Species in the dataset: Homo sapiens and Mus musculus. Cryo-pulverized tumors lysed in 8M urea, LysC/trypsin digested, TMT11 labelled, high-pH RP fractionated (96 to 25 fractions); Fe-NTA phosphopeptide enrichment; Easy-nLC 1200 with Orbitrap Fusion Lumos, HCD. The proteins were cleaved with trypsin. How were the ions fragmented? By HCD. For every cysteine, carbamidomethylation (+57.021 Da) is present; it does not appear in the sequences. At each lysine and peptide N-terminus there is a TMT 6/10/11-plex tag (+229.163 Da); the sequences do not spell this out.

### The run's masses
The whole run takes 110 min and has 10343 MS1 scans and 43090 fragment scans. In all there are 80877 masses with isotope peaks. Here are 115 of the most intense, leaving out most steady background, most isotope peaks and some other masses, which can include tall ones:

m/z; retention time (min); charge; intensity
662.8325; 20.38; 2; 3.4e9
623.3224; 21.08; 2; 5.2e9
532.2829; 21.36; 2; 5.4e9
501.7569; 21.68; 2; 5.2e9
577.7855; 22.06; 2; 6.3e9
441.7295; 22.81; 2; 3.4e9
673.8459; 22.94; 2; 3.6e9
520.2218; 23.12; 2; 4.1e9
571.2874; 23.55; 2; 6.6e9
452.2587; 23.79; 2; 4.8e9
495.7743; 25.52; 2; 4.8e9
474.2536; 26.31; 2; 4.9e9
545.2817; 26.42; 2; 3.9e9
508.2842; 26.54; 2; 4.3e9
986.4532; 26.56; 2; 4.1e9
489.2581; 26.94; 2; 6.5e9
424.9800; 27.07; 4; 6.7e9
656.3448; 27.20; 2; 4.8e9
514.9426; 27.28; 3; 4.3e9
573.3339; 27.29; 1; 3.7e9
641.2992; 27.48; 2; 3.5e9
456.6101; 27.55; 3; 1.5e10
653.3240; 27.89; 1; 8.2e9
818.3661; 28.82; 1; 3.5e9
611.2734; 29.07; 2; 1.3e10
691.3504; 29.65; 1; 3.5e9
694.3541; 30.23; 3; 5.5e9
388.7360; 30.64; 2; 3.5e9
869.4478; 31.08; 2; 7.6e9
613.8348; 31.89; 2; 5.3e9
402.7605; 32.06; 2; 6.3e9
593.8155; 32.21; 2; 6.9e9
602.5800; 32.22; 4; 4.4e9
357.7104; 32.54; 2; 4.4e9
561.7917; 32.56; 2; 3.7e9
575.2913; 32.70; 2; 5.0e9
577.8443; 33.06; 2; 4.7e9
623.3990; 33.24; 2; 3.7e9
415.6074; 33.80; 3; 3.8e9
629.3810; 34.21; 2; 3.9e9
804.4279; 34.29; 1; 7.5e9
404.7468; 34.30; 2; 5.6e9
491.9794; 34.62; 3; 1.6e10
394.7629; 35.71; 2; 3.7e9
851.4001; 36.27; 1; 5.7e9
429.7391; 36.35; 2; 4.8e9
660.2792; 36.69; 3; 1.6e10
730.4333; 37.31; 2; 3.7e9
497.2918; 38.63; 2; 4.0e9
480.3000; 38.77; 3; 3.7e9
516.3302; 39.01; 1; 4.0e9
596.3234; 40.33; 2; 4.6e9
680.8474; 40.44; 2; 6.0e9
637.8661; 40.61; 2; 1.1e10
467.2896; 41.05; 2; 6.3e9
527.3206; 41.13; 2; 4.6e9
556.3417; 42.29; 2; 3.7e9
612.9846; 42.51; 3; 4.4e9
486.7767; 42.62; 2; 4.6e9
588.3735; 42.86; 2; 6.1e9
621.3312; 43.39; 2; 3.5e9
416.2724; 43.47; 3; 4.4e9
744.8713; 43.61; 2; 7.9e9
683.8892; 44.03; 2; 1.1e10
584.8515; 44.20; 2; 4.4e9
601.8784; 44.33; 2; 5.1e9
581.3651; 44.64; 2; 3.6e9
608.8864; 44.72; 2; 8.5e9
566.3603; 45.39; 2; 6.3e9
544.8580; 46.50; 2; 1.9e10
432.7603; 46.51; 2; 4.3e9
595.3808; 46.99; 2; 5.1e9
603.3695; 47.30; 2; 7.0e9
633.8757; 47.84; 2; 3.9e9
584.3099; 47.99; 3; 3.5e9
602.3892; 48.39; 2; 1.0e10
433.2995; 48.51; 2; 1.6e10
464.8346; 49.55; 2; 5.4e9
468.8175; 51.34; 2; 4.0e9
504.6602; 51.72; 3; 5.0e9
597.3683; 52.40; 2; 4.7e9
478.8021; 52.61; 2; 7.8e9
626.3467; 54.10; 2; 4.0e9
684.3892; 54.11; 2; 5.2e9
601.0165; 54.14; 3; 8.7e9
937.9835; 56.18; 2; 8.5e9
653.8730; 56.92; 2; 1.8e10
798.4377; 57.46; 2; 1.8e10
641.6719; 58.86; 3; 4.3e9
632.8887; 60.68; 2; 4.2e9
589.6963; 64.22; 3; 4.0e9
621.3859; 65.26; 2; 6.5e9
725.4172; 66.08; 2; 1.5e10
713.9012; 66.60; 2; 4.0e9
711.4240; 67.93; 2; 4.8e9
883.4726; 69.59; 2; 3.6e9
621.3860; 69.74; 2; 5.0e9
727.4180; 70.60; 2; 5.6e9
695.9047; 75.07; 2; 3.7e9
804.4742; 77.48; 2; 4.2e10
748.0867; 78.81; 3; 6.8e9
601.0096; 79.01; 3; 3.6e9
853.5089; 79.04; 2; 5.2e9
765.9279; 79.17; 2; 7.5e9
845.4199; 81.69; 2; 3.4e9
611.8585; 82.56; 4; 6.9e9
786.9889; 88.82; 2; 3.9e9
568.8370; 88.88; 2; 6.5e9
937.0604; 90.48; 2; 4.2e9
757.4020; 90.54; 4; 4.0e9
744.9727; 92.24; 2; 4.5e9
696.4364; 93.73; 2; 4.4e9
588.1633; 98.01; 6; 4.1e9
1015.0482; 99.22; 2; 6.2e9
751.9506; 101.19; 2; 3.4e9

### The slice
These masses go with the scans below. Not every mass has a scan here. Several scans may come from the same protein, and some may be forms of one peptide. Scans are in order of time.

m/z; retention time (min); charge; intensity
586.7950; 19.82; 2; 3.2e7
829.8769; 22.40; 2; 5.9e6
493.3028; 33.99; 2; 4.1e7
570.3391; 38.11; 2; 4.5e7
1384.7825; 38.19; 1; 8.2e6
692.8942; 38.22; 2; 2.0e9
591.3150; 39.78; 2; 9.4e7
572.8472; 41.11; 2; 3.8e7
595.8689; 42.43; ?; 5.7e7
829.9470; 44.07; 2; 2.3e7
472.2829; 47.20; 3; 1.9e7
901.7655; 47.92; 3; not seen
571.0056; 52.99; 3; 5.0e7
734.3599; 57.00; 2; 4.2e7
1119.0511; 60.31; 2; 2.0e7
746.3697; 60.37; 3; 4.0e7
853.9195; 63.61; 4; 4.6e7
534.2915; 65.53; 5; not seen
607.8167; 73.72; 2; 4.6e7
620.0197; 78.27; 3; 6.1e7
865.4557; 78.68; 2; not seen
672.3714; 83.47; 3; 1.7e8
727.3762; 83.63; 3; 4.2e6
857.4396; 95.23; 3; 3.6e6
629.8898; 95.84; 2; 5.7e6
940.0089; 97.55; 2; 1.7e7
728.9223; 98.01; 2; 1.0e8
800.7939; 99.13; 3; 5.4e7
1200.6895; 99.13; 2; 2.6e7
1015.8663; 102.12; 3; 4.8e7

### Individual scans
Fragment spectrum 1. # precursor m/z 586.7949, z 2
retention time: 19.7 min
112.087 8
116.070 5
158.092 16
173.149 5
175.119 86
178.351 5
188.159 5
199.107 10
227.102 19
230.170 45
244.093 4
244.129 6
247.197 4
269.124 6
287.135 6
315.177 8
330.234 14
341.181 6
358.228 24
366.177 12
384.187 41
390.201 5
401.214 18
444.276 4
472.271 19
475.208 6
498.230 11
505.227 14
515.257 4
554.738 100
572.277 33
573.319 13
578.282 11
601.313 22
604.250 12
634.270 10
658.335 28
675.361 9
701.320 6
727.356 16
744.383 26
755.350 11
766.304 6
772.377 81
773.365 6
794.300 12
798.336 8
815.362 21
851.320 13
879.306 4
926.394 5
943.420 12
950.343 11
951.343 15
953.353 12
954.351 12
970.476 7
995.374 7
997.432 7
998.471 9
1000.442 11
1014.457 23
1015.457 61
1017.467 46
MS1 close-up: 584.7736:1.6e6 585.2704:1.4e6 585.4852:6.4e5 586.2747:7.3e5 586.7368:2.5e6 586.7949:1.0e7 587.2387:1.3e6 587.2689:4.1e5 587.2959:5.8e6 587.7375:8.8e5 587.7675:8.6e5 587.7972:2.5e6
Likeliest peptide: QNEGNPER (0.99)
Source protein: Periphilin-1 (PPHLN1, Q8NEY8, Homo sapiens)
Annotated peaks: 175.119: y1 | 401.214: y3 | 515.257: y4 | 572.277: y5 | 701.320: y6 | 815.362: y7 | 358.228: b1 | 472.271: b2 | 601.313: b3 | 658.335: b4 | 772.377: b5 | 998.471: b7 | 158.092: y1-NH3 | 287.135: y2-NH3 | 384.187: y3-NH3 | 498.230: y4-NH3 | 798.336: y7-NH3 | 755.350: b5-NH3 | 330.234: a1 | 444.276: a2 | 573.319: a3 | 744.383: a5 | 970.476: a7 | 578.282: prec-NH3++ | 199.107: int(PE-CO) | 227.102: int(PE) | 244.093: int(NE) | 269.124: int(GNP) | 112.087: Imm-R-NH3 | 230.170: tag ion

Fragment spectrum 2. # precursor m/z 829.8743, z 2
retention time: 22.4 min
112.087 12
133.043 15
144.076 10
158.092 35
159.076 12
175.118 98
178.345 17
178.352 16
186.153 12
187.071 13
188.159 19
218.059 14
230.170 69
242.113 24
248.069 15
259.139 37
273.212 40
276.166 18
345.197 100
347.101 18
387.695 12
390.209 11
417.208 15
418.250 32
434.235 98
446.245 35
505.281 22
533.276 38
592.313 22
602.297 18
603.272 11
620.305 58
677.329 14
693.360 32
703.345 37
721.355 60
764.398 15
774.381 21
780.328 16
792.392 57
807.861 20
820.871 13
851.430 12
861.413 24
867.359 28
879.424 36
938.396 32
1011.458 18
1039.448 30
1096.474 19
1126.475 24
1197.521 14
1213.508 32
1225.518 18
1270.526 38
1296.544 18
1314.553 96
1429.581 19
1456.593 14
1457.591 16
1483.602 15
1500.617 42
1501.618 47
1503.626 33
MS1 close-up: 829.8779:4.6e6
Likeliest peptide: DTSSTASCGEGTTR (0.99)
Source protein: Nuclear receptor coactivator 3 (Ncoa3, O09000, Mus musculus)
Annotated peaks: 175.118: y1 | 276.166: y2 | 434.235: y4 | 780.328: y7 | 867.359: y8 | 938.396: y9 | 1126.475: y11 | 1213.508: y12 | 1314.553: y13 | 345.197: b1 | 446.245: b2 | 533.276: b3 | 620.305: b4 | 721.355: b5 | 792.392: b6 | 879.424: b7 | 1039.448: b8 | 1096.474: b9 | 1225.518: b10 | 158.092: y1-NH3 | 259.139: y2-NH3 | 417.208: y4-NH3 | 603.272: y6-NH3 | 1296.544: y13-H2O | 602.297: b4-H2O | 703.345: b5-H2O | 774.381: b6-H2O | 861.413: b7-H2O | 418.250: a2 | 505.281: a3 | 592.313: a4 | 693.360: a5 | 764.398: a6 | 851.430: a7 | 1011.458: a8 | 1197.521: a10 | 820.871: prec-H2O++ | 159.076: int(AS) | 187.071: int(GE) | 218.059: int(CG) | 248.069: int(SC) | 347.101: int(CGE) | 112.087: Imm-R-NH3 | 133.043: Imm-C(cam) | 230.170: tag ion

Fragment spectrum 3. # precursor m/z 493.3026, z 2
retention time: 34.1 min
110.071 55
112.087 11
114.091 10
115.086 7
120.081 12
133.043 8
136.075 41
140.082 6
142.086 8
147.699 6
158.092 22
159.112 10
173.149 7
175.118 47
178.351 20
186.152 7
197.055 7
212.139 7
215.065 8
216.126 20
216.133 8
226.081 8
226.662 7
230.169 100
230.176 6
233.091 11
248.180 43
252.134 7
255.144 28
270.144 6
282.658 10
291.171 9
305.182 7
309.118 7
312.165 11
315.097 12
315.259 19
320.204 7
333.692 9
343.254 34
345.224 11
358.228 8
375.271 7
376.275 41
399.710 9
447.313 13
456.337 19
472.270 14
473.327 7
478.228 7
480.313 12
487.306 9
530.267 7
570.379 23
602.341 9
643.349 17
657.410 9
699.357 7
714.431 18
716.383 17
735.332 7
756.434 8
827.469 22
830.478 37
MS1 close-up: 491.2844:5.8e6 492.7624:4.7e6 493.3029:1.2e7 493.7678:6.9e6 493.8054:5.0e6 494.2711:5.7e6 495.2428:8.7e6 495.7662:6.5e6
Likeliest peptide: IINSGPR (0.98)
Source protein: Small ribosomal subunit protein uS7 (RPS5, P46782, Homo sapiens)
Annotated peaks: 175.118: y1 | 530.267: y5 | 643.349: y6 | 343.254: b1 | 456.337: b2 | 570.379: b3 | 657.410: b4 | 714.431: b5 | 158.092: y1-NH3 | 255.144: y2-NH3 | 312.165: y3-NH3 | 315.259: a1 | 112.087: Imm-R-NH3 | 230.169: tag ion

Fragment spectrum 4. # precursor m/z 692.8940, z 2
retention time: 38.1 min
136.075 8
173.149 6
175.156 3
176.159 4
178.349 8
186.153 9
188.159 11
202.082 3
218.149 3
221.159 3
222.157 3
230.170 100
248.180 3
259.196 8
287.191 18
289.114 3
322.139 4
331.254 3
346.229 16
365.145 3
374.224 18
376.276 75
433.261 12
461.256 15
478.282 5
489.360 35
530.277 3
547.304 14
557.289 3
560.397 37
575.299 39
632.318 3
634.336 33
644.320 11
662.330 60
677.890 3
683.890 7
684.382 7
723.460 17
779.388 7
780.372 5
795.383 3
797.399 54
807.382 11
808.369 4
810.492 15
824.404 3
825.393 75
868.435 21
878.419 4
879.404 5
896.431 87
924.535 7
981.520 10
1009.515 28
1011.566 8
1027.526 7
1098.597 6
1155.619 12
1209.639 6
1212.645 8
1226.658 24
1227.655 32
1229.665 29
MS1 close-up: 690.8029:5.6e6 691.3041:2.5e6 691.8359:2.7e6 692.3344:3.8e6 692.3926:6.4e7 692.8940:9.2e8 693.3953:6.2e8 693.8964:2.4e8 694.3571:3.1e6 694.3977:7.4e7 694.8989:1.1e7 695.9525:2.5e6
Likeliest peptide: GSSNSYAIK (0.99)
Source protein: Small ribosomal subunit protein uS7 (RPS5, P46782, Homo sapiens)
Annotated peaks: 376.276: y1 | 489.360: y2 | 560.397: y3 | 723.460: y4 | 810.492: y5 | 924.535: y6 | 1011.566: y7 | 1098.597: y8 | 287.191: b1 | 374.224: b2 | 461.256: b3 | 575.299: b4 | 662.330: b5 | 825.393: b6 | 896.431: b7 | 1009.515: b8 | 557.289: b4-H2O | 644.320: b5-H2O | 807.382: b6-H2O | 808.369: b6-NH3 | 878.419: b7-H2O | 879.404: b7-NH3 | 259.196: a1 | 346.229: a2 | 433.261: a3 | 547.304: a4 | 634.336: a5 | 797.399: a6 | 868.435: a7 | 981.520: a8 | 683.890: prec-H2O++ | 684.382: prec-NH3++ | 202.082: int(SN) | 289.114: int(SSN) | 322.139: int(SYA) | 365.145: int(NSY) | 136.075: Imm-Y | 230.170: tag ion

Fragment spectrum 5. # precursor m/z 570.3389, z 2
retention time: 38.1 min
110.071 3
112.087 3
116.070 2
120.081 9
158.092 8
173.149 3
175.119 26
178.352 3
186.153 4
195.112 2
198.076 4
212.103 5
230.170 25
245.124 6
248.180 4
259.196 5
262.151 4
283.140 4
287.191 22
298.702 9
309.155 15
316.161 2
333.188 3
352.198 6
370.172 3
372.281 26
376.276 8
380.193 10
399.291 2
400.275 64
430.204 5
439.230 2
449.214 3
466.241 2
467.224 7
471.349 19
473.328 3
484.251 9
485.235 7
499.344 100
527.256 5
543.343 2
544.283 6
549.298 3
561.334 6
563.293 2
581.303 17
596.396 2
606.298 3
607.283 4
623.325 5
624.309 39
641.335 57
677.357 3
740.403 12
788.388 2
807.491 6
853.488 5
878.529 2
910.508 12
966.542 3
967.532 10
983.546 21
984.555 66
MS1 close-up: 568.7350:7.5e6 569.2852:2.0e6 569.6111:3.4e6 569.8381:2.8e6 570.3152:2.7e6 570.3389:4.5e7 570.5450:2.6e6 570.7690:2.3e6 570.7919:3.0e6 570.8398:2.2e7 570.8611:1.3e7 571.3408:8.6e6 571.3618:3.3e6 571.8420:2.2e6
Likeliest peptide: GLVPPNASR (0.99)
Source protein: Galectin-7 (LGALS7, P47929, Homo sapiens)
Annotated peaks: 175.119: y1 | 262.151: y2 | 333.188: y3 | 544.283: y5 | 641.335: y6 | 740.403: y7 | 853.488: y8 | 287.191: b1 | 400.275: b2 | 499.344: b3 | 596.396: b4 | 807.491: b6 | 878.529: b7 | 158.092: y1-NH3 | 245.124: y2-NH3 | 316.161: y3-NH3 | 430.204: y4-NH3 | 527.256: y5-NH3 | 623.325: y6-H2O | 624.309: y6-NH3 | 259.196: a1 | 372.281: a2 | 471.349: a3 | 561.334: prec-H2O++ | 195.112: int(PP) | 212.103: int(PN) | 283.140: int(PNA) | 309.155: int(PPN) | 370.172: int(PNAS) | 380.193: int(PPNA) | 467.224: int(PPNAS) | 112.087: Imm-R-NH3 | 230.170: tag ion

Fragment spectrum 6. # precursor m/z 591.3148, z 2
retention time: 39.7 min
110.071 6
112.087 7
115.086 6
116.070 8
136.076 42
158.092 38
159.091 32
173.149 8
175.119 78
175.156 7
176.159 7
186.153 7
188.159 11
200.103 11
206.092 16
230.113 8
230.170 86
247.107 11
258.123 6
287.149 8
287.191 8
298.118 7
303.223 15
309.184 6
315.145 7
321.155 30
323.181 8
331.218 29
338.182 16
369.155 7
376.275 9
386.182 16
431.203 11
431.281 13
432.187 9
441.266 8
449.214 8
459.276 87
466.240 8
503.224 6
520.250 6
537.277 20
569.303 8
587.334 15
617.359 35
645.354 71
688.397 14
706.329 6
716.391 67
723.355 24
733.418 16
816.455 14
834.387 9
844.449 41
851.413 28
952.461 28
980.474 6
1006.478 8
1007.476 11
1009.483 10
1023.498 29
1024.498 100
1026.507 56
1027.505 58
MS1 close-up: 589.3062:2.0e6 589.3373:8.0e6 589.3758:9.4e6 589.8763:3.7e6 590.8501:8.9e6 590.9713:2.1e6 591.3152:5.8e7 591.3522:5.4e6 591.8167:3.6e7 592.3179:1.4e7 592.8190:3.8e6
Likeliest peptide: TQWAQYR (0.99)
Source protein: Rab GTPase-binding effector protein 1 (RABEP1, Q15276, Homo sapiens)
Annotated peaks: 175.119: y1 | 338.182: y2 | 466.240: y3 | 537.277: y4 | 723.355: y5 | 851.413: y6 | 331.218: b1 | 459.276: b2 | 645.354: b3 | 716.391: b4 | 844.449: b5 | 158.092: y1-NH3 | 321.155: y2-NH3 | 449.214: y3-NH3 | 520.250: y4-NH3 | 706.329: y5-NH3 | 834.387: y6-NH3 | 441.266: b2-H2O | 303.223: a1 | 431.281: a2 | 617.359: a3 | 688.397: a4 | 816.455: a5 | 200.103: int(AQ) | 258.123: int(WA) | 287.149: int(QW-CO) | 315.145: int(QW) | 386.182: int(QWA) | 112.087: Imm-R-NH3 | 136.076: Imm-Y | 159.091: Imm-W | 230.170: tag ion

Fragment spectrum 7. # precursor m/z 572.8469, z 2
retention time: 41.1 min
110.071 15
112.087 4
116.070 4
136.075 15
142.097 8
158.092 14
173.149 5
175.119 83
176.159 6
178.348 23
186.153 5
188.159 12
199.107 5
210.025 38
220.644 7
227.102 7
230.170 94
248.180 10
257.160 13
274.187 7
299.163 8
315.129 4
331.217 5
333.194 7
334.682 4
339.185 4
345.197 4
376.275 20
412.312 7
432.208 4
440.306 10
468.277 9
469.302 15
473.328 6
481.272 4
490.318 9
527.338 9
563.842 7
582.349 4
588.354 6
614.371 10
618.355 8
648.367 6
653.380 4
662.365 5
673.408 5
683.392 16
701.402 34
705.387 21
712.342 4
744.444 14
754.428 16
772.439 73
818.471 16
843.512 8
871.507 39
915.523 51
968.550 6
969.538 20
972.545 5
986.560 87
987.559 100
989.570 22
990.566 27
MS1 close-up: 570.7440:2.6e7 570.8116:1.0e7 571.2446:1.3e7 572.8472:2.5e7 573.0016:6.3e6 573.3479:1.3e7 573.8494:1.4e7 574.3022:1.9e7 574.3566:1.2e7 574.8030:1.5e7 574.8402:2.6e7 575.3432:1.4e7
Likeliest peptide: PLSSSAVVR (0.99)
Source protein: Protein LRATD2 (LRATD2, Q96KN1, Homo sapiens)
Annotated peaks: 175.119: y1 | 274.187: y2 | 618.355: y6 | 705.387: y7 | 818.471: y8 | 440.306: b2 | 527.338: b3 | 614.371: b4 | 701.402: b5 | 772.439: b6 | 871.507: b7 | 158.092: y1-NH3 | 257.160: y2-NH3 | 683.392: b5-H2O | 754.428: b6-H2O | 412.312: a2 | 673.408: a5 | 744.444: a6 | 843.512: a7 | 563.842: prec-H2O++ | 112.087: Imm-R-NH3 | 230.170: tag ion

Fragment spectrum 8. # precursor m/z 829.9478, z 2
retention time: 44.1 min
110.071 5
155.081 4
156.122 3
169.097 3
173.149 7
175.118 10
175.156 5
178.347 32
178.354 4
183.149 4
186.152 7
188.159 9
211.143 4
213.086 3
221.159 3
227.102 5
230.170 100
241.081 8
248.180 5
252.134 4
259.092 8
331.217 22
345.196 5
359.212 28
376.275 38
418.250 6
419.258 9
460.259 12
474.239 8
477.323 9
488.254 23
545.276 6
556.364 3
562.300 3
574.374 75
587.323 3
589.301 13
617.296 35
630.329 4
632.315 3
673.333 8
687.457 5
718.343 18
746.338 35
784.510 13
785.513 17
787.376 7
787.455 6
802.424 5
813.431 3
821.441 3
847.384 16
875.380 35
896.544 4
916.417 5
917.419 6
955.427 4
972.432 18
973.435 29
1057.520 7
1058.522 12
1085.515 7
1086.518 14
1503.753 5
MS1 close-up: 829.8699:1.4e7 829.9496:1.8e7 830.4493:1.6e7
Likeliest peptide: EEEEEPLPTK (0.99)
Source protein: Anthrax toxin receptor 2 (ANTXR2, P58335, Homo sapiens)
Annotated peaks: 376.275: y1 | 477.323: y2 | 574.374: y3 | 687.457: y4 | 784.510: y5 | 359.212: b1 | 488.254: b2 | 617.296: b3 | 746.338: b4 | 875.380: b5 | 972.432: b6 | 1085.515: b7 | 556.364: y3-H2O | 331.217: a1 | 460.259: a2 | 589.301: a3 | 718.343: a4 | 847.384: a5 | 1057.520: a7 | 183.149: int(PL-CO) | 211.143: int(PL) | 227.102: int(EP) | 241.081: int(EE-H2O) | 259.092: int(EE) | 230.170: tag ion

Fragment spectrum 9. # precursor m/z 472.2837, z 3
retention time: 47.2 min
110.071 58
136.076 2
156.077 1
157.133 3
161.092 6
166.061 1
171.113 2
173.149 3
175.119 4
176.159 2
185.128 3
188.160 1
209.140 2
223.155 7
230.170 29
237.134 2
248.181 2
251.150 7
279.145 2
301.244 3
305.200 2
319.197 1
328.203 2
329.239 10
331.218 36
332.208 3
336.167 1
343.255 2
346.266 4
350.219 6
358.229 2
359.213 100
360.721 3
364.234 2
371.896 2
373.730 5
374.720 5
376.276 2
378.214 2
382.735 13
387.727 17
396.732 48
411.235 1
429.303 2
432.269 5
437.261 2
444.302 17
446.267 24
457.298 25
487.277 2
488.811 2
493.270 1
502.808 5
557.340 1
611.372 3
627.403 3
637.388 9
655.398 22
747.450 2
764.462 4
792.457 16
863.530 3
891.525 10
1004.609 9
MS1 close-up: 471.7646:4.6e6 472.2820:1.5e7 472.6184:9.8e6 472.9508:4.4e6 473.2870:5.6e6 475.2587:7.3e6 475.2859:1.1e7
Likeliest peptide: VQPTHVIHLAA (0.99)
Source protein: GDP-L-fucose synthase (GFUS, Q13630, Homo sapiens)
Annotated peaks: 161.092: y2 | 411.235: y4 | 329.239: b1 | 457.298: b2 | 655.398: b4 | 792.457: b5 | 396.732: b5++ | 891.525: b6 | 446.267: b6++ | 1004.609: b7 | 502.808: b7++ | 637.388: b4-H2O | 387.727: b5-H2O++ | 437.261: b6-H2O++ | 301.244: a1 | 429.303: a2 | 627.403: a4 | 764.462: a5 | 863.530: a6 | 157.133: int(LA-CO) | 185.128: int(LA) | 209.140: int(HV-CO) | 223.155: int(IH-CO) | 237.134: int(HV) | 251.150: int(IH) | 336.167: int(PTH) | 350.219: int(HVI) | 364.234: int(IHL) | 487.277: int(HVIH) | 110.071: Imm-H | 230.170: tag ion

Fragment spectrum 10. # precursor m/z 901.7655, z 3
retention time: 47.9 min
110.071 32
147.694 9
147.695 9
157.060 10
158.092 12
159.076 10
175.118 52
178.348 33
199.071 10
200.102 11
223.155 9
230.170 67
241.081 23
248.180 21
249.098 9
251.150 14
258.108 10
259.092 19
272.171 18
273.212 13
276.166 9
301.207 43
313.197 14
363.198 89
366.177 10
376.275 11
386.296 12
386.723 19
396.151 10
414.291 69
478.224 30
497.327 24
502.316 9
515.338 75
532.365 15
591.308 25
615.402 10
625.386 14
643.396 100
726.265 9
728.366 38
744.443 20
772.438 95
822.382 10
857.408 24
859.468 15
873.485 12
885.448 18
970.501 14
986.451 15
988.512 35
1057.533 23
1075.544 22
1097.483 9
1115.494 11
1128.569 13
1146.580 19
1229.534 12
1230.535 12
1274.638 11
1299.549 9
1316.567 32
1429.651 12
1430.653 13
Likeliest peptide: ALTQEESSAQLSNEEEHLDSTR (0.98)
Source protein: Rab GTPase-binding effector protein 1 (RABEP1, Q15276, Homo sapiens)
Annotated peaks: 175.118: y1 | 276.166: y2 | 363.198: y3 | 478.224: y4 | 591.308: y5 | 728.366: y6 | 857.408: y7 | 986.451: y8 | 1115.494: y9 | 1229.534: y10 | 1316.567: y11 | 1429.651: y12 | 301.207: b1 | 414.291: b2 | 515.338: b3 | 643.396: b4 | 772.438: b5 | 988.512: b7 | 1075.544: b8 | 1146.580: b9 | 1274.638: b10 | 158.092: y1-NH3 | 1097.483: y9-H2O | 1299.549: y11-NH3 | 497.327: b3-H2O | 625.386: b4-H2O | 970.501: b7-H2O | 1057.533: b8-H2O | 1128.569: b9-H2O | 273.212: a1 | 386.296: a2 | 615.402: a4 | 744.443: a5 | 159.076: int(SA) | 200.102: int(AQ) | 223.155: int(HL-CO) | 241.081: int(EE-H2O) | 251.150: int(HL) | 258.108: int(QE) | 259.092: int(EE) | 366.177: int(HLD) | 396.151: int(EEH) | 110.071: Imm-H | 230.170: tag ion | 1230.535: y10 isotope | 1430.653: y12 isotope

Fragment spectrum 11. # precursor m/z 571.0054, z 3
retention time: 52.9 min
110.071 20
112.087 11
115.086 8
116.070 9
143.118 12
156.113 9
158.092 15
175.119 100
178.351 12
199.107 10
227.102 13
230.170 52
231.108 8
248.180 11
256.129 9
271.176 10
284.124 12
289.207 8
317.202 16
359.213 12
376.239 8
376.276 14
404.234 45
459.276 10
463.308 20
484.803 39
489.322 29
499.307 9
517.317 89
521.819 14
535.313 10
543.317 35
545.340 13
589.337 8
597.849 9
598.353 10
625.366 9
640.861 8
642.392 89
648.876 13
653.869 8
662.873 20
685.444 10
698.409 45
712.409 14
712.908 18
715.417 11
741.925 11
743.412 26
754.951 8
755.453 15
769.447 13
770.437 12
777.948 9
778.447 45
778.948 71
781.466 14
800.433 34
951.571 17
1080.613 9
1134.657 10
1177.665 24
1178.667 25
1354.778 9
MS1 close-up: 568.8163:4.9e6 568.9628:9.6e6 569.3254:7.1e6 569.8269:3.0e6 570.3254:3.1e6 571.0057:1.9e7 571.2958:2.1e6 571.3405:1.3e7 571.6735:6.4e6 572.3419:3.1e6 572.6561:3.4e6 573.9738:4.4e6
Likeliest peptide: SSLPEGIRPGTVLR (0.99)
Source protein: Galectin-7 (LGALS7, P47929, Homo sapiens)
Annotated peaks: 175.119: y1 | 545.340: y5 | 642.392: y6 | 484.803: y9++ | 597.849: y11++ | 317.202: b1 | 404.234: b2 | 517.317: b3 | 743.412: b5 | 800.433: b6 | 535.313: b8++ | 662.873: b11++ | 712.409: b12++ | 158.092: y1-NH3 | 271.176: y2-NH3 | 625.366: y6-NH3 | 781.466: y7-NH3 | 951.571: y9-NH3 | 1080.613: y10-NH3 | 1177.665: y11-NH3 | 589.337: y11-NH3++ | 499.307: b3-H2O | 653.869: b11-H2O++ | 289.207: a1 | 376.239: a2 | 489.322: a3 | 715.417: a5 | 199.107: int(PE-CO) | 227.102: int(PE) | 256.129: int(PGT) | 284.124: int(PEG) | 112.087: Imm-R-NH3 | 230.170: tag ion | 598.353: y11++ isotope | 712.908: b12++ isotope | 1178.667: y11-NH3 isotope

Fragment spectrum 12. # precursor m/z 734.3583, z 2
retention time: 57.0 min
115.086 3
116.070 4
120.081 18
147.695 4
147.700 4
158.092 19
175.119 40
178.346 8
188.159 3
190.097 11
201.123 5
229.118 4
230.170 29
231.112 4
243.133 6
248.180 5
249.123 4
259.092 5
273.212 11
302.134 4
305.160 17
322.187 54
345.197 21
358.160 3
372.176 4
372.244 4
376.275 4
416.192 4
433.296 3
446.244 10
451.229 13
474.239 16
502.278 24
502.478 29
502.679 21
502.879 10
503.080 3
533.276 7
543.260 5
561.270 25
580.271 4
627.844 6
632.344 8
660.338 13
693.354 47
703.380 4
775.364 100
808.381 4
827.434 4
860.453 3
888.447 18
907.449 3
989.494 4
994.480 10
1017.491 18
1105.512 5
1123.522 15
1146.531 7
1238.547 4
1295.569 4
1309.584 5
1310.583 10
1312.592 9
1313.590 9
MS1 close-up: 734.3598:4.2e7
Likeliest peptide: DESVDLEEFR (0.99)
Source protein: Microprocessor complex subunit DGCR8 (DGCR8, Q8WYQ5, Homo sapiens)
Annotated peaks: 175.119: y1 | 322.187: y2 | 451.229: y3 | 580.271: y4 | 693.354: y5 | 808.381: y6 | 907.449: y7 | 994.480: y8 | 1123.522: y9 | 345.197: b1 | 474.239: b2 | 561.270: b3 | 660.338: b4 | 775.364: b5 | 888.447: b6 | 1017.491: b7 | 1146.531: b8 | 158.092: y1-NH3 | 305.160: y2-NH3 | 1105.512: y9-H2O | 543.260: b3-H2O | 446.244: a2 | 533.276: a3 | 632.344: a4 | 860.453: a6 | 989.494: a7 | 201.123: int(DL-CO) | 229.118: int(DL) | 243.133: int(LE) | 259.092: int(EE) | 302.134: int(SVD) | 358.160: int(DLE) | 372.176: int(LEE) | 120.081: Imm-F | 230.170: tag ion

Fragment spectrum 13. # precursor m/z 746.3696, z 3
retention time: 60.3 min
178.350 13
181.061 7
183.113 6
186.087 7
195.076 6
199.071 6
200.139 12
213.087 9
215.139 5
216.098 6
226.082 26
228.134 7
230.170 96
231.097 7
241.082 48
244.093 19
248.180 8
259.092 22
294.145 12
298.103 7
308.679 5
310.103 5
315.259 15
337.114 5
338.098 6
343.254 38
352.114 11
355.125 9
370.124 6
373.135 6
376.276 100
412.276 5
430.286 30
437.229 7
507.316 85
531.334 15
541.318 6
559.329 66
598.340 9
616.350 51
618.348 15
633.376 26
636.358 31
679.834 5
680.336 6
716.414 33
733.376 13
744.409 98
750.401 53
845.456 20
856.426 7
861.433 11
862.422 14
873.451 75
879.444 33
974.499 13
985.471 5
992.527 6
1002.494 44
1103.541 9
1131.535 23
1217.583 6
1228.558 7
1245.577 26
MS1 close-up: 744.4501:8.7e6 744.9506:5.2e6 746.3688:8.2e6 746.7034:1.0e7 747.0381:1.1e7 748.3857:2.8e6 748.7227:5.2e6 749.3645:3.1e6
Likeliest peptide: LSEGQEEENLENEMK (0.99)
Source protein: Rab GTPase-binding effector protein 1 (RABEP1, Q15276, Homo sapiens)
Annotated peaks: 376.276: y1 | 507.316: y2 | 636.358: y3 | 750.401: y4 | 879.444: y5 | 992.527: y6 | 343.254: b1 | 430.286: b2 | 559.329: b3 | 616.350: b4 | 744.409: b5 | 873.451: b6 | 1002.494: b7 | 1131.535: b8 | 1245.577: b9 | 618.348: y3-H2O | 733.376: y4-NH3 | 861.433: y5-H2O | 862.422: y5-NH3 | 412.276: b2-H2O | 541.318: b3-H2O | 598.340: b4-H2O | 856.426: b6-NH3 | 985.471: b7-NH3 | 1228.558: b9-NH3 | 315.259: a1 | 531.334: a3 | 716.414: a5 | 845.456: a6 | 974.499: a7 | 1103.541: a8 | 1217.583: a9 | 186.087: int(GQ) | 200.139: int(NL-CO) | 216.098: int(EN-CO) | 226.082: int(EN-H2O) | 228.134: int(NL) | 231.097: int(EE-CO) | 241.082: int(EE-H2O) | 244.093: int(EN) | 259.092: int(EE) | 355.125: int(EEN-H2O) | 373.135: int(EEN) | 230.170: tag ion

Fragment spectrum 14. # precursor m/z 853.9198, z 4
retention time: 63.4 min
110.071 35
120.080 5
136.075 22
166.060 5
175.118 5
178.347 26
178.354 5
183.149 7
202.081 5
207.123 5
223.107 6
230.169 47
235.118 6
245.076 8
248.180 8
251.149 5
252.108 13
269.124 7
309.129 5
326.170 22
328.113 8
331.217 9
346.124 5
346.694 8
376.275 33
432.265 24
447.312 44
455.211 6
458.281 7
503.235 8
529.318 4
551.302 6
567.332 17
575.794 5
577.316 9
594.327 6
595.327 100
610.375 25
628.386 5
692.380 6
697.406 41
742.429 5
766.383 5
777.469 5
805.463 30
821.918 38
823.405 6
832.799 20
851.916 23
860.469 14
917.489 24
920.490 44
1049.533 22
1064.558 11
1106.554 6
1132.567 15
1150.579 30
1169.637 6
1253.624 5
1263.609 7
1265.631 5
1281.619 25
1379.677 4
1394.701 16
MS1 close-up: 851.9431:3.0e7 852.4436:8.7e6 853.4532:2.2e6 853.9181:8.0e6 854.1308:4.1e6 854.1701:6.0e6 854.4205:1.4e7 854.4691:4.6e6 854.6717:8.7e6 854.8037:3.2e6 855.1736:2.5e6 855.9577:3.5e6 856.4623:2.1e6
Likeliest peptide: TTYPIDETMIHNGPPHNSNFGYSYAK (0.99)
Source protein: GDP-L-fucose synthase (GFUS, Q13630, Homo sapiens)
Annotated peaks: 376.275: y1 | 447.312: y2 | 610.375: y3 | 697.406: y4 | 860.469: y5 | 917.489: y6 | 1064.558: y7 | 1265.631: y9 | 1379.677: y10 | 331.217: b1 | 432.265: b2 | 595.327: b3 | 692.380: b4 | 805.463: b5 | 920.490: b6 | 1049.533: b7 | 1150.579: b8 | 1281.619: b9 | 1394.701: b10 | 766.383: b11++ | 823.405: b12++ | 851.916: b13++ | 577.316: b3-H2O | 1132.567: b8-H2O | 1263.609: b9-H2O | 567.332: a3 | 777.469: a5 | 1253.624: a9 | 202.081: int(NS) | 207.123: int(PH-CO) | 235.118: int(PH) | 245.076: int(DE) | 251.149: int(IH) | 252.108: int(HN) | 269.124: int(NGP) | 309.129: int(HNG) | 326.170: int(PID) | 328.113: int(DET-H2O) | 346.124: int(DET) | 455.211: int(PIDE) | 110.071: Imm-H | 120.080: Imm-F | 136.075: Imm-Y | 230.169: tag ion

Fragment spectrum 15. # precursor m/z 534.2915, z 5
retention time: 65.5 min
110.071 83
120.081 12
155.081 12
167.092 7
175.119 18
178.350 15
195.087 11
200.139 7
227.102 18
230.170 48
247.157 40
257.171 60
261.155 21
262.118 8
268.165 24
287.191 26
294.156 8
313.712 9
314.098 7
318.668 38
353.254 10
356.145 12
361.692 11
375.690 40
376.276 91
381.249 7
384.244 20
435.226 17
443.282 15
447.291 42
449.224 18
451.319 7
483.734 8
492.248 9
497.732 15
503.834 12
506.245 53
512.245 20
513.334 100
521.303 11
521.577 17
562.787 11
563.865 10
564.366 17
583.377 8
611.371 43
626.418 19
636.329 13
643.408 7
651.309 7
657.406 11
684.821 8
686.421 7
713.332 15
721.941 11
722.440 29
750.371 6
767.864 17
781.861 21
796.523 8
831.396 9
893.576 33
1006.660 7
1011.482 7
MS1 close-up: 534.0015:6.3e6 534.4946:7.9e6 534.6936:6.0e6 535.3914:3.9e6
Likeliest peptide: GPHDNFNIEDGHVLPGLIHK (0.99)
Source protein: GDP-L-fucose synthase (GFUS, Q13630, Homo sapiens)
Annotated peaks: 376.276: y1 | 513.334: y2 | 257.171: y2++ | 626.418: y3 | 313.712: y3++ | 796.523: y5 | 893.576: y6 | 447.291: y6++ | 1006.660: y7 | 503.834: y7++ | 287.191: b1 | 384.244: b2 | 521.303: b3 | 261.155: b3++ | 636.329: b4 | 318.668: b4++ | 750.371: b5 | 375.690: b5++ | 449.224: b6++ | 1011.482: b7 | 506.245: b7++ | 562.787: b8++ | 684.821: b10++ | 713.332: b11++ | 781.861: b12++ | 521.577: b12+++ | 831.396: b13++ | 497.732: b7-NH3++ | 155.081: int(PG) | 167.092: int(GH-CO) | 195.087: int(GH) | 262.118: int(NF) | 268.165: int(LPG) | 294.156: int(GHV) | 381.249: int(LPGL) | 110.071: Imm-H | 120.081: Imm-F | 230.170: tag ion

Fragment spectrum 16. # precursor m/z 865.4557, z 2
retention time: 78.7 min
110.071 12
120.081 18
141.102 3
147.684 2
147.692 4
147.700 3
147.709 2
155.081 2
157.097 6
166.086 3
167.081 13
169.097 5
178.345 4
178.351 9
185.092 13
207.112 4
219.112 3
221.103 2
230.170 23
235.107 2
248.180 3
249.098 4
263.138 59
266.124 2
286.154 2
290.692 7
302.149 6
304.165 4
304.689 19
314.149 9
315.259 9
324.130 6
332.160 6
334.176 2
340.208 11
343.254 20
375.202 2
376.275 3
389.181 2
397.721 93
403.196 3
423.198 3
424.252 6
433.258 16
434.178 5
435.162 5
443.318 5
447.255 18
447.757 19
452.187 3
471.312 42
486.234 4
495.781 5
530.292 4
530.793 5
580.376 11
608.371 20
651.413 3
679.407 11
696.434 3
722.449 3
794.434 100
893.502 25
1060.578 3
Likeliest peptide: IQHADVPSFATAPF (0.99)
Source protein: Tubulin--tyrosine ligase-like protein 12 (TTLL12, Q14166, Homo sapiens)
Annotated peaks: 166.086: y1 | 263.138: y2 | 334.176: y3 | 343.254: b1 | 471.312: b2 | 608.371: b3 | 679.407: b4 | 794.434: b5 | 893.502: b6 | 495.781: b7++ | 530.292: b8-H2O++ | 315.259: a1 | 443.318: a2 | 580.376: a3 | 651.413: a4 | 141.102: int(AP-CO) | 157.097: int(PS-CO) | 167.081: int(PS-H2O) | 169.097: int(AP) | 185.092: int(PS) | 207.112: int(SF-CO) | 219.112: int(FA) | 235.107: int(SF) | 266.124: int(QH) | 314.149: int(PSF-H2O) | 324.130: int(HAD) | 332.160: int(PSF) | 403.196: int(PSFA) | 423.198: int(HADV) | 452.187: int(QHAD) | 110.071: Imm-H | 120.081: Imm-F | 230.170: tag ion

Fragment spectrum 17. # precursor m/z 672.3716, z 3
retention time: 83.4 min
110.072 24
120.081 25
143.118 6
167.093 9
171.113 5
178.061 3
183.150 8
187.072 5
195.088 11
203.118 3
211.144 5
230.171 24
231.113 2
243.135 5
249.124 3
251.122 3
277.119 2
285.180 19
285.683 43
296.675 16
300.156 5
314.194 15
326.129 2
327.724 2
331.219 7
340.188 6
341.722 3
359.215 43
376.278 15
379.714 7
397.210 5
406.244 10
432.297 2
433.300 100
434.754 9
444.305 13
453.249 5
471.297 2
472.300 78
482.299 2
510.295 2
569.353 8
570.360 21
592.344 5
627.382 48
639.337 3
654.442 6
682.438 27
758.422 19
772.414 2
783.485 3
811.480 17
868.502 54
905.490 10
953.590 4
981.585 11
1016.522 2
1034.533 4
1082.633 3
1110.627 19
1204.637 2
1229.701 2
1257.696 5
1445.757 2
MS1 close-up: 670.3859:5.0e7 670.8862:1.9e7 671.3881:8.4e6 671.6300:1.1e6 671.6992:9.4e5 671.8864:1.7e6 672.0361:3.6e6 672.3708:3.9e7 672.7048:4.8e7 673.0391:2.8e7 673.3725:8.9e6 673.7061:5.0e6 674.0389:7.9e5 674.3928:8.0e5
Likeliest peptide: EIPIEGLEFMGHGK (0.99)
Source protein: TP53-regulated inhibitor of apoptosis 1 (TRIAP1, O43715, Homo sapiens)
Annotated peaks: 376.278: y1 | 433.300: y2 | 570.360: y3 | 285.683: y3++ | 627.382: y4 | 314.194: y4++ | 758.422: y5 | 379.714: y5++ | 905.490: y6 | 453.249: y6++ | 1034.533: y7 | 1204.637: y9 | 772.414: y12++ | 359.215: b1 | 472.300: b2 | 569.353: b3 | 682.438: b4 | 811.480: b5 | 868.502: b6 | 981.585: b7 | 1110.627: b8 | 1257.696: b9 | 1445.757: b11 | 1016.522: y7-H2O | 331.219: a1 | 444.305: a2 | 654.442: a4 | 783.485: a5 | 953.590: a7 | 1082.633: a8 | 1229.701: a9 | 143.118: int(GL-CO) | 167.093: int(GH-CO) | 171.113: int(GL) | 183.150: int(IP-CO) | 187.072: int(EG) | 195.088: int(GH) | 211.144: int(IP) | 243.135: int(IE) | 249.124: int(EF-CO) | 277.119: int(EF) | 300.156: int(IEG) | 326.129: int(MGH) | 340.188: int(PIE) | 397.210: int(PIEG) | 510.295: int(PIEGL) | 639.337: int(PIEGLE) | 110.072: Imm-H | 120.081: Imm-F | 230.171: tag ion

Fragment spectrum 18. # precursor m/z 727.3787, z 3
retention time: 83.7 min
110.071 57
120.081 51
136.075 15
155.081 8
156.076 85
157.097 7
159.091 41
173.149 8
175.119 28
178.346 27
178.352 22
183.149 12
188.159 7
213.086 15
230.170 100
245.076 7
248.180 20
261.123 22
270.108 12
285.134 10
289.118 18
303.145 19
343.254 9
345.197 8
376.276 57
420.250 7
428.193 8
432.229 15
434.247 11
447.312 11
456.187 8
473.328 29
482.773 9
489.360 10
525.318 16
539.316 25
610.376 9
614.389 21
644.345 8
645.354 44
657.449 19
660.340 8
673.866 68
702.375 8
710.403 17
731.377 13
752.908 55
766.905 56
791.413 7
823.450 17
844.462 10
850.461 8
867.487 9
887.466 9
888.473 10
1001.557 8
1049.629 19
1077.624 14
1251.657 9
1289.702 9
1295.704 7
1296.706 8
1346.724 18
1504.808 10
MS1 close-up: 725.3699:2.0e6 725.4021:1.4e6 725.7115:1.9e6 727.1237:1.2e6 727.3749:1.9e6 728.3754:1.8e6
Likeliest peptide: GRPPTEPLPDGWIMTFH (0.99)
Source protein: Microprocessor complex subunit DGCR8 (DGCR8, Q8WYQ5, Homo sapiens)
Annotated peaks: 156.076: y1 | 303.145: y2 | 867.487: b6 | 434.247: b6++ | 482.773: b7++ | 1077.624: b8 | 539.316: b8++ | 1289.702: b10 | 645.354: b10++ | 1346.724: b11 | 673.866: b11++ | 766.905: b12++ | 823.450: b13++ | 285.134: y2-H2O | 850.461: b6-NH3 | 1049.629: a8 | 213.086: int(PD) | 270.108: int(PDG) | 456.187: int(PDGW) | 110.071: Imm-H | 120.081: Imm-F | 159.091: Imm-W | 230.170: tag ion

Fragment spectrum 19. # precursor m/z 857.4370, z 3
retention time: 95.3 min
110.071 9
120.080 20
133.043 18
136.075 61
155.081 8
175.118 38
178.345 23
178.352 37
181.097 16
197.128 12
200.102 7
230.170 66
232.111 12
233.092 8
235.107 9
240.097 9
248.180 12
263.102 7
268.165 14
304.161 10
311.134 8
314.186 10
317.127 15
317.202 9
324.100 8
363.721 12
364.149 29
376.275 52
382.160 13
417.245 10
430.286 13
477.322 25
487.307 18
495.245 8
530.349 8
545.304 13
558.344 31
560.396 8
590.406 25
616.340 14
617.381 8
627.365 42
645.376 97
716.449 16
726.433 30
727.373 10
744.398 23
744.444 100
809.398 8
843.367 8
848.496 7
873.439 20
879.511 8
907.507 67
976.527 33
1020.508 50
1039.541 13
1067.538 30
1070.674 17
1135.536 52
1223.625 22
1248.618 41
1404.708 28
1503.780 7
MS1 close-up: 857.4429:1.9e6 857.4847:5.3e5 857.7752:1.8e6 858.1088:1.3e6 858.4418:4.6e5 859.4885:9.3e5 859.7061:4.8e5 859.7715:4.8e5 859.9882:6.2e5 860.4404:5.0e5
Likeliest peptide: SLGASVYCVGVLDFEQAQLER (0.99)
Source protein: Anthrax toxin receptor 2 (ANTXR2, P58335, Homo sapiens)
Annotated peaks: 175.118: y1 | 304.161: y2 | 417.245: y3 | 545.304: y4 | 616.340: y5 | 744.398: y6 | 873.439: y7 | 1020.508: y8 | 1135.536: y9 | 1248.618: y10 | 1404.708: y12 | 1503.780: y13 | 317.202: b1 | 430.286: b2 | 487.307: b3 | 558.344: b4 | 645.376: b5 | 744.444: b6 | 907.507: b7 | 1067.538: b8 | 1223.625: b10 | 727.373: y6-NH3 | 627.365: b5-H2O | 726.433: b6-H2O | 530.349: a4 | 617.381: a5 | 716.449: a6 | 879.511: a7 | 1039.541: a8 | 200.102: int(QA) | 235.107: int(DF-CO) | 263.102: int(DF) | 317.127: int(CVG) | 324.100: int(YC) | 120.080: Imm-F | 133.043: Imm-C(cam) | 136.075: Imm-Y | 230.170: tag ion

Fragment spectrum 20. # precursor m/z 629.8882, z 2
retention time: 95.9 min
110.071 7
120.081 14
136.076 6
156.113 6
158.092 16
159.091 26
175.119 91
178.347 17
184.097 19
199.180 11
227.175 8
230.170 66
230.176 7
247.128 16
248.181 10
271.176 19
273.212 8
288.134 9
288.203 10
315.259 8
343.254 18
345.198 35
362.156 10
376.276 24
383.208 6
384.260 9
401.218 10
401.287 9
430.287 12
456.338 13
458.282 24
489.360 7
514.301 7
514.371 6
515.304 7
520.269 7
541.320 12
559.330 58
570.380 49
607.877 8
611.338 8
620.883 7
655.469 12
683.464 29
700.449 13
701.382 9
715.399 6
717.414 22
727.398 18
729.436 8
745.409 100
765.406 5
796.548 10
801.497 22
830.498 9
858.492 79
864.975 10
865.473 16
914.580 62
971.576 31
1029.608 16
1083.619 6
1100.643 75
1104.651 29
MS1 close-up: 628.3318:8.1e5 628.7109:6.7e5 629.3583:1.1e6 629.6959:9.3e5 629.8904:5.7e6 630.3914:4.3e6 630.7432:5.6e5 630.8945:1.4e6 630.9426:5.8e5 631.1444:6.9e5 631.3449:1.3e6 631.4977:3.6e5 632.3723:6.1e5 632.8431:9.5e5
Likeliest peptide: DITWILLR (0.99)
Source protein: Vascular endothelial growth factor receptor 1 (Flt1, P35969, Mus musculus)
Annotated peaks: 175.119: y1 | 288.203: y2 | 401.287: y3 | 514.371: y4 | 700.449: y5 | 801.497: y6 | 914.580: y7 | 345.198: b1 | 458.282: b2 | 559.330: b3 | 745.409: b4 | 858.492: b5 | 971.576: b6 | 158.092: y1-NH3 | 271.176: y2-NH3 | 384.260: y3-NH3 | 541.320: b3-H2O | 727.398: b4-H2O | 430.287: a2 | 717.414: a4 | 830.498: a5 | 620.883: prec-H2O++ | 199.180: int(IL-CO) | 227.175: int(IL) | 288.134: int(TW) | 383.208: int(ITW-H2O) | 401.218: int(ITW) | 514.301: int(ITWI) | 159.091: Imm-W | 230.170: tag ion

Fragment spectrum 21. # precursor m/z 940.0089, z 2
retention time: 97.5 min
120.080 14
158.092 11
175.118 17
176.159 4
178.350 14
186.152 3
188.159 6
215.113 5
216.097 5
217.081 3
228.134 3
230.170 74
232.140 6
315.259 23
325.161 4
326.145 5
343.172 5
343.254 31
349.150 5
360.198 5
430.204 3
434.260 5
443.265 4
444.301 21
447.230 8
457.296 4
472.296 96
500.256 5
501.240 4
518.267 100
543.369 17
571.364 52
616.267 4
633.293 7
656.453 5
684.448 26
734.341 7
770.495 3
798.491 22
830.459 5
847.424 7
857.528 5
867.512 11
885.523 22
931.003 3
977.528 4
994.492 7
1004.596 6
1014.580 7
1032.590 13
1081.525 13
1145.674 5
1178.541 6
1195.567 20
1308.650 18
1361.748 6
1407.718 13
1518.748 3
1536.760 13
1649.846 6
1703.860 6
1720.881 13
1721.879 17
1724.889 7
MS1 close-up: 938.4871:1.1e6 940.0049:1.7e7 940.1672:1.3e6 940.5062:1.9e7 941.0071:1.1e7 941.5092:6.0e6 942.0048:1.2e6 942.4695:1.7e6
Likeliest peptide: LEVINSFLTDASQGR (0.99)
Source protein: Protein LRATD2 (LRATD2, Q96KN1, Homo sapiens)
Annotated peaks: 175.118: y1 | 232.140: y2 | 360.198: y3 | 447.230: y4 | 518.267: y5 | 633.293: y6 | 734.341: y7 | 847.424: y8 | 994.492: y9 | 1081.525: y10 | 1195.567: y11 | 1308.650: y12 | 1407.718: y13 | 1536.760: y14 | 343.254: b1 | 472.296: b2 | 571.364: b3 | 684.448: b4 | 798.491: b5 | 885.523: b6 | 1032.590: b7 | 1145.674: b8 | 1361.748: b10 | 158.092: y1-NH3 | 215.113: y2-NH3 | 343.172: y3-NH3 | 430.204: y4-NH3 | 500.256: y5-H2O | 501.240: y5-NH3 | 616.267: y6-NH3 | 1178.541: y11-NH3 | 1518.748: y14-H2O | 867.512: b6-H2O | 1014.580: b7-H2O | 315.259: a1 | 444.301: a2 | 543.369: a3 | 656.453: a4 | 770.495: a5 | 857.528: a6 | 1004.596: a7 | 931.003: prec-H2O++ | 216.097: int(SQ) | 217.081: int(TD) | 228.134: int(IN) | 349.150: int(NSF) | 120.080: Imm-F | 230.170: tag ion

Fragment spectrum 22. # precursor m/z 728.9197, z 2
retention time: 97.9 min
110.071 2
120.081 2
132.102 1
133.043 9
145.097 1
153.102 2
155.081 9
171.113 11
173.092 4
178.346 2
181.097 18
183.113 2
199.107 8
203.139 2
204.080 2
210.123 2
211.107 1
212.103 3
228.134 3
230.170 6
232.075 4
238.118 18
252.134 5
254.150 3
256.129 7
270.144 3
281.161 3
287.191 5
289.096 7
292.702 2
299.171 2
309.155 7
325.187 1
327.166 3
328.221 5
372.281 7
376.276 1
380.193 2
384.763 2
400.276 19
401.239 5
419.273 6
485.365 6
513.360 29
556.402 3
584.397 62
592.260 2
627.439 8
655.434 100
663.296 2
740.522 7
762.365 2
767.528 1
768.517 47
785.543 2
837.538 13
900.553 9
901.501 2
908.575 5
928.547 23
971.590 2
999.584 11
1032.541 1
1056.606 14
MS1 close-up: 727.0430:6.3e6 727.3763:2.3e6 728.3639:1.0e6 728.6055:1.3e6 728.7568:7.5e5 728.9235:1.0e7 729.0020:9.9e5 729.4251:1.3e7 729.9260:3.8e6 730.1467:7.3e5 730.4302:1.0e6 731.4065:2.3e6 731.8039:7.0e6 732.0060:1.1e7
Likeliest peptide: GLIAAICAGPTAL (0.99)
Source protein: Parkinson disease protein 7 homolog (Park7, Q99LX0, Mus musculus)
Annotated peaks: 132.102: y1 | 203.139: y2 | 401.239: y4 | 287.191: b1 | 400.276: b2 | 513.360: b3 | 584.397: b4 | 655.434: b5 | 768.517: b6 | 928.547: b7 | 999.584: b8 | 1056.606: b9 | 372.281: a2 | 485.365: a3 | 556.402: a4 | 627.439: a5 | 740.522: a6 | 900.553: a7 | 971.590: a8 | 145.097: int(TA-CO) | 155.081: int(GP) | 171.113: int(PT-CO) | 173.092: int(TA) | 181.097: int(PT-H2O) | 199.107: int(PT) | 204.080: int(CA-CO) | 232.075: int(CA) | 238.118: int(GPT-H2O) | 252.134: int(PTA-H2O) | 256.129: int(GPT) | 270.144: int(PTA) | 289.096: int(CAG) | 327.166: int(AGPT) | 133.043: Imm-C(cam) | 230.170: tag ion

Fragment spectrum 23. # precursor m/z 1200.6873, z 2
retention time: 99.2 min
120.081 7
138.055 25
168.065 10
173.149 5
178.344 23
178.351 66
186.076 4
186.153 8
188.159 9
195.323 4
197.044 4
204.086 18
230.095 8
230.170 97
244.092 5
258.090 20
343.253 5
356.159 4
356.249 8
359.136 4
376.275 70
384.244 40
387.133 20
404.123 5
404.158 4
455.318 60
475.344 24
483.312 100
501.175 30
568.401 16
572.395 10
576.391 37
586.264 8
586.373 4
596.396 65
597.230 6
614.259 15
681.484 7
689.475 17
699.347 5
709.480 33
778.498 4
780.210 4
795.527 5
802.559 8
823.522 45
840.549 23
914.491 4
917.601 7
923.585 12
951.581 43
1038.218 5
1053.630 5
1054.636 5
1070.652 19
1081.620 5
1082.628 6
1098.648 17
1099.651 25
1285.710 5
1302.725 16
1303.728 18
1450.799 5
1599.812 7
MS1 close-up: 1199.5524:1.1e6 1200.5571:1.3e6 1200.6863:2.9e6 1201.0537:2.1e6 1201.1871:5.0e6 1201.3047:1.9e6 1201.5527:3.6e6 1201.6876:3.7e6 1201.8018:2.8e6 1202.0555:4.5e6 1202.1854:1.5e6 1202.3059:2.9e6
Likeliest peptide: PGVLLNQFPCENLLTVK (0.99)
Source protein: Tubulin--tyrosine ligase-like protein 12 (TTLL12, Q14166, Homo sapiens)
Annotated peaks: 376.275: y1 | 475.344: y2 | 576.391: y3 | 689.475: y4 | 802.559: y5 | 1302.725: y9 | 384.244: b2 | 483.312: b3 | 596.396: b4 | 709.480: b5 | 823.522: b6 | 951.581: b7 | 1098.648: b8 | 1285.710: y9-NH3 | 1081.620: b8-NH3 | 356.249: a2 | 455.318: a3 | 568.401: a4 | 681.484: a5 | 795.527: a6 | 923.585: a7 | 1070.652: a8 | 230.095: int(PC-CO) | 244.092: int(EN) | 258.090: int(PC) | 387.133: int(PCE) | 404.123: int(CEN) | 501.175: int(PCEN) | 614.259: int(PCENL) | 120.081: Imm-F | 230.170: tag ion | 1082.628: b8-NH3 isotope | 1303.728: y9 isotope

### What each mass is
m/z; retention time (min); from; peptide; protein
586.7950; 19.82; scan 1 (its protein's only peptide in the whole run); QNEGNPER; PPHLN1 (rests on one peptide)
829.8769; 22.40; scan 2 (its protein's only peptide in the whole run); DTSSTASCGEGTTR; Ncoa3 (rests on one peptide)
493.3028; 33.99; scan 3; IINSGPR; RPS5
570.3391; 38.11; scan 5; GLVPPNASR; LGALS7
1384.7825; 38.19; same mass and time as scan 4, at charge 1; GSSNSYAIK; RPS5
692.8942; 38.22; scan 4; GSSNSYAIK; RPS5
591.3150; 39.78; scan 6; TQWAQYR; RABEP1
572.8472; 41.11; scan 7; PLSSSAVVR; LRATD2
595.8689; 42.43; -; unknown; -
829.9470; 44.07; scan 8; EEEEEPLPTK; ANTXR2
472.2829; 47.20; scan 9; VQPTHVIHLAA; GFUS
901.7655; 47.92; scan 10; ALTQEESSAQLSNEEEHLDSTR; RABEP1
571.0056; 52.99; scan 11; SSLPEGIRPGTVLR; LGALS7
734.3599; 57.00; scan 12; DESVDLEEFR; DGCR8
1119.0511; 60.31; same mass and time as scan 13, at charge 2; LSEGQEEENLENEMK; RABEP1
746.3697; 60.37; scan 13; LSEGQEEENLENEMK; RABEP1
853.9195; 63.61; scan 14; TTYPIDETMIHNGPPHNSNFGYSYAK; GFUS
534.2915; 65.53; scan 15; GPHDNFNIEDGHVLPGLIHK; GFUS
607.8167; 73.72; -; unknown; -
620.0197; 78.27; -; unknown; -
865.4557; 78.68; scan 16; IQHADVPSFATAPF; TTLL12
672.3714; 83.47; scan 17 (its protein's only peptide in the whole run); EIPIEGLEFMGHGK; TRIAP1 (rests on one peptide)
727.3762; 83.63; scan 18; GRPPTEPLPDGWIMTFH; DGCR8
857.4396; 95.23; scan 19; SLGASVYCVGVLDFEQAQLER; ANTXR2
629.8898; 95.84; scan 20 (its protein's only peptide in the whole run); DITWILLR; Flt1 (rests on one peptide)
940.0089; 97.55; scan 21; LEVINSFLTDASQGR; LRATD2
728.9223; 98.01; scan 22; GLIAAICAGPTAL; Park7
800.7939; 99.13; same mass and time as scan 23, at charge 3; PGVLLNQFPCENLLTVK; TTLL12
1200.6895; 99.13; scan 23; PGVLLNQFPCENLLTVK; TTLL12
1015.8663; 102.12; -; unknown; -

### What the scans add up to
- Scans 3 and 4: 2 peptides of Small ribosomal subunit protein uS7 (RPS5, P46782, Homo sapiens). These scans cover residues 116-122 and 183-191 of its 204 residues.
- Scans 5 and 11: 2 peptides of Galectin-7 (LGALS7, P47929, Homo sapiens). These scans cover residues 8-21 and 24-32 of its 136 residues.
- Scans 6, 10 and 13: 3 peptides of Rab GTPase-binding effector protein 1 (RABEP1, Q15276, Homo sapiens). These scans cover residues 141-147, 161-175 and 351-372 of its 862 residues.
- Scans 7 and 21: 2 peptides of Protein LRATD2 (LRATD2, Q96KN1, Homo sapiens). These scans cover residues 148-162 and 175-183 of its 310 residues.
- Scans 8 and 19: 2 peptides of Anthrax toxin receptor 2 (ANTXR2, P58335, Homo sapiens). These scans cover residues 168-188 and 362-371 of its 489 residues.
- Scans 9, 14 and 15: 3 peptides of GDP-L-fucose synthase (GFUS, Q13630, Homo sapiens). These scans cover residues 61-71, 122-147 and 175-194 of its 321 residues.
- Scans 12 and 18: 2 peptides of Microprocessor complex subunit DGCR8 (DGCR8, Q8WYQ5, Homo sapiens). These scans cover residues 296-312 and 432-441 of its 773 residues.
- Scans 16 and 23: 2 peptides of Tubulin--tyrosine ligase-like protein 12 (TTLL12, Q14166, Homo sapiens). These scans cover residues 201-214 and 352-368 of its 644 residues.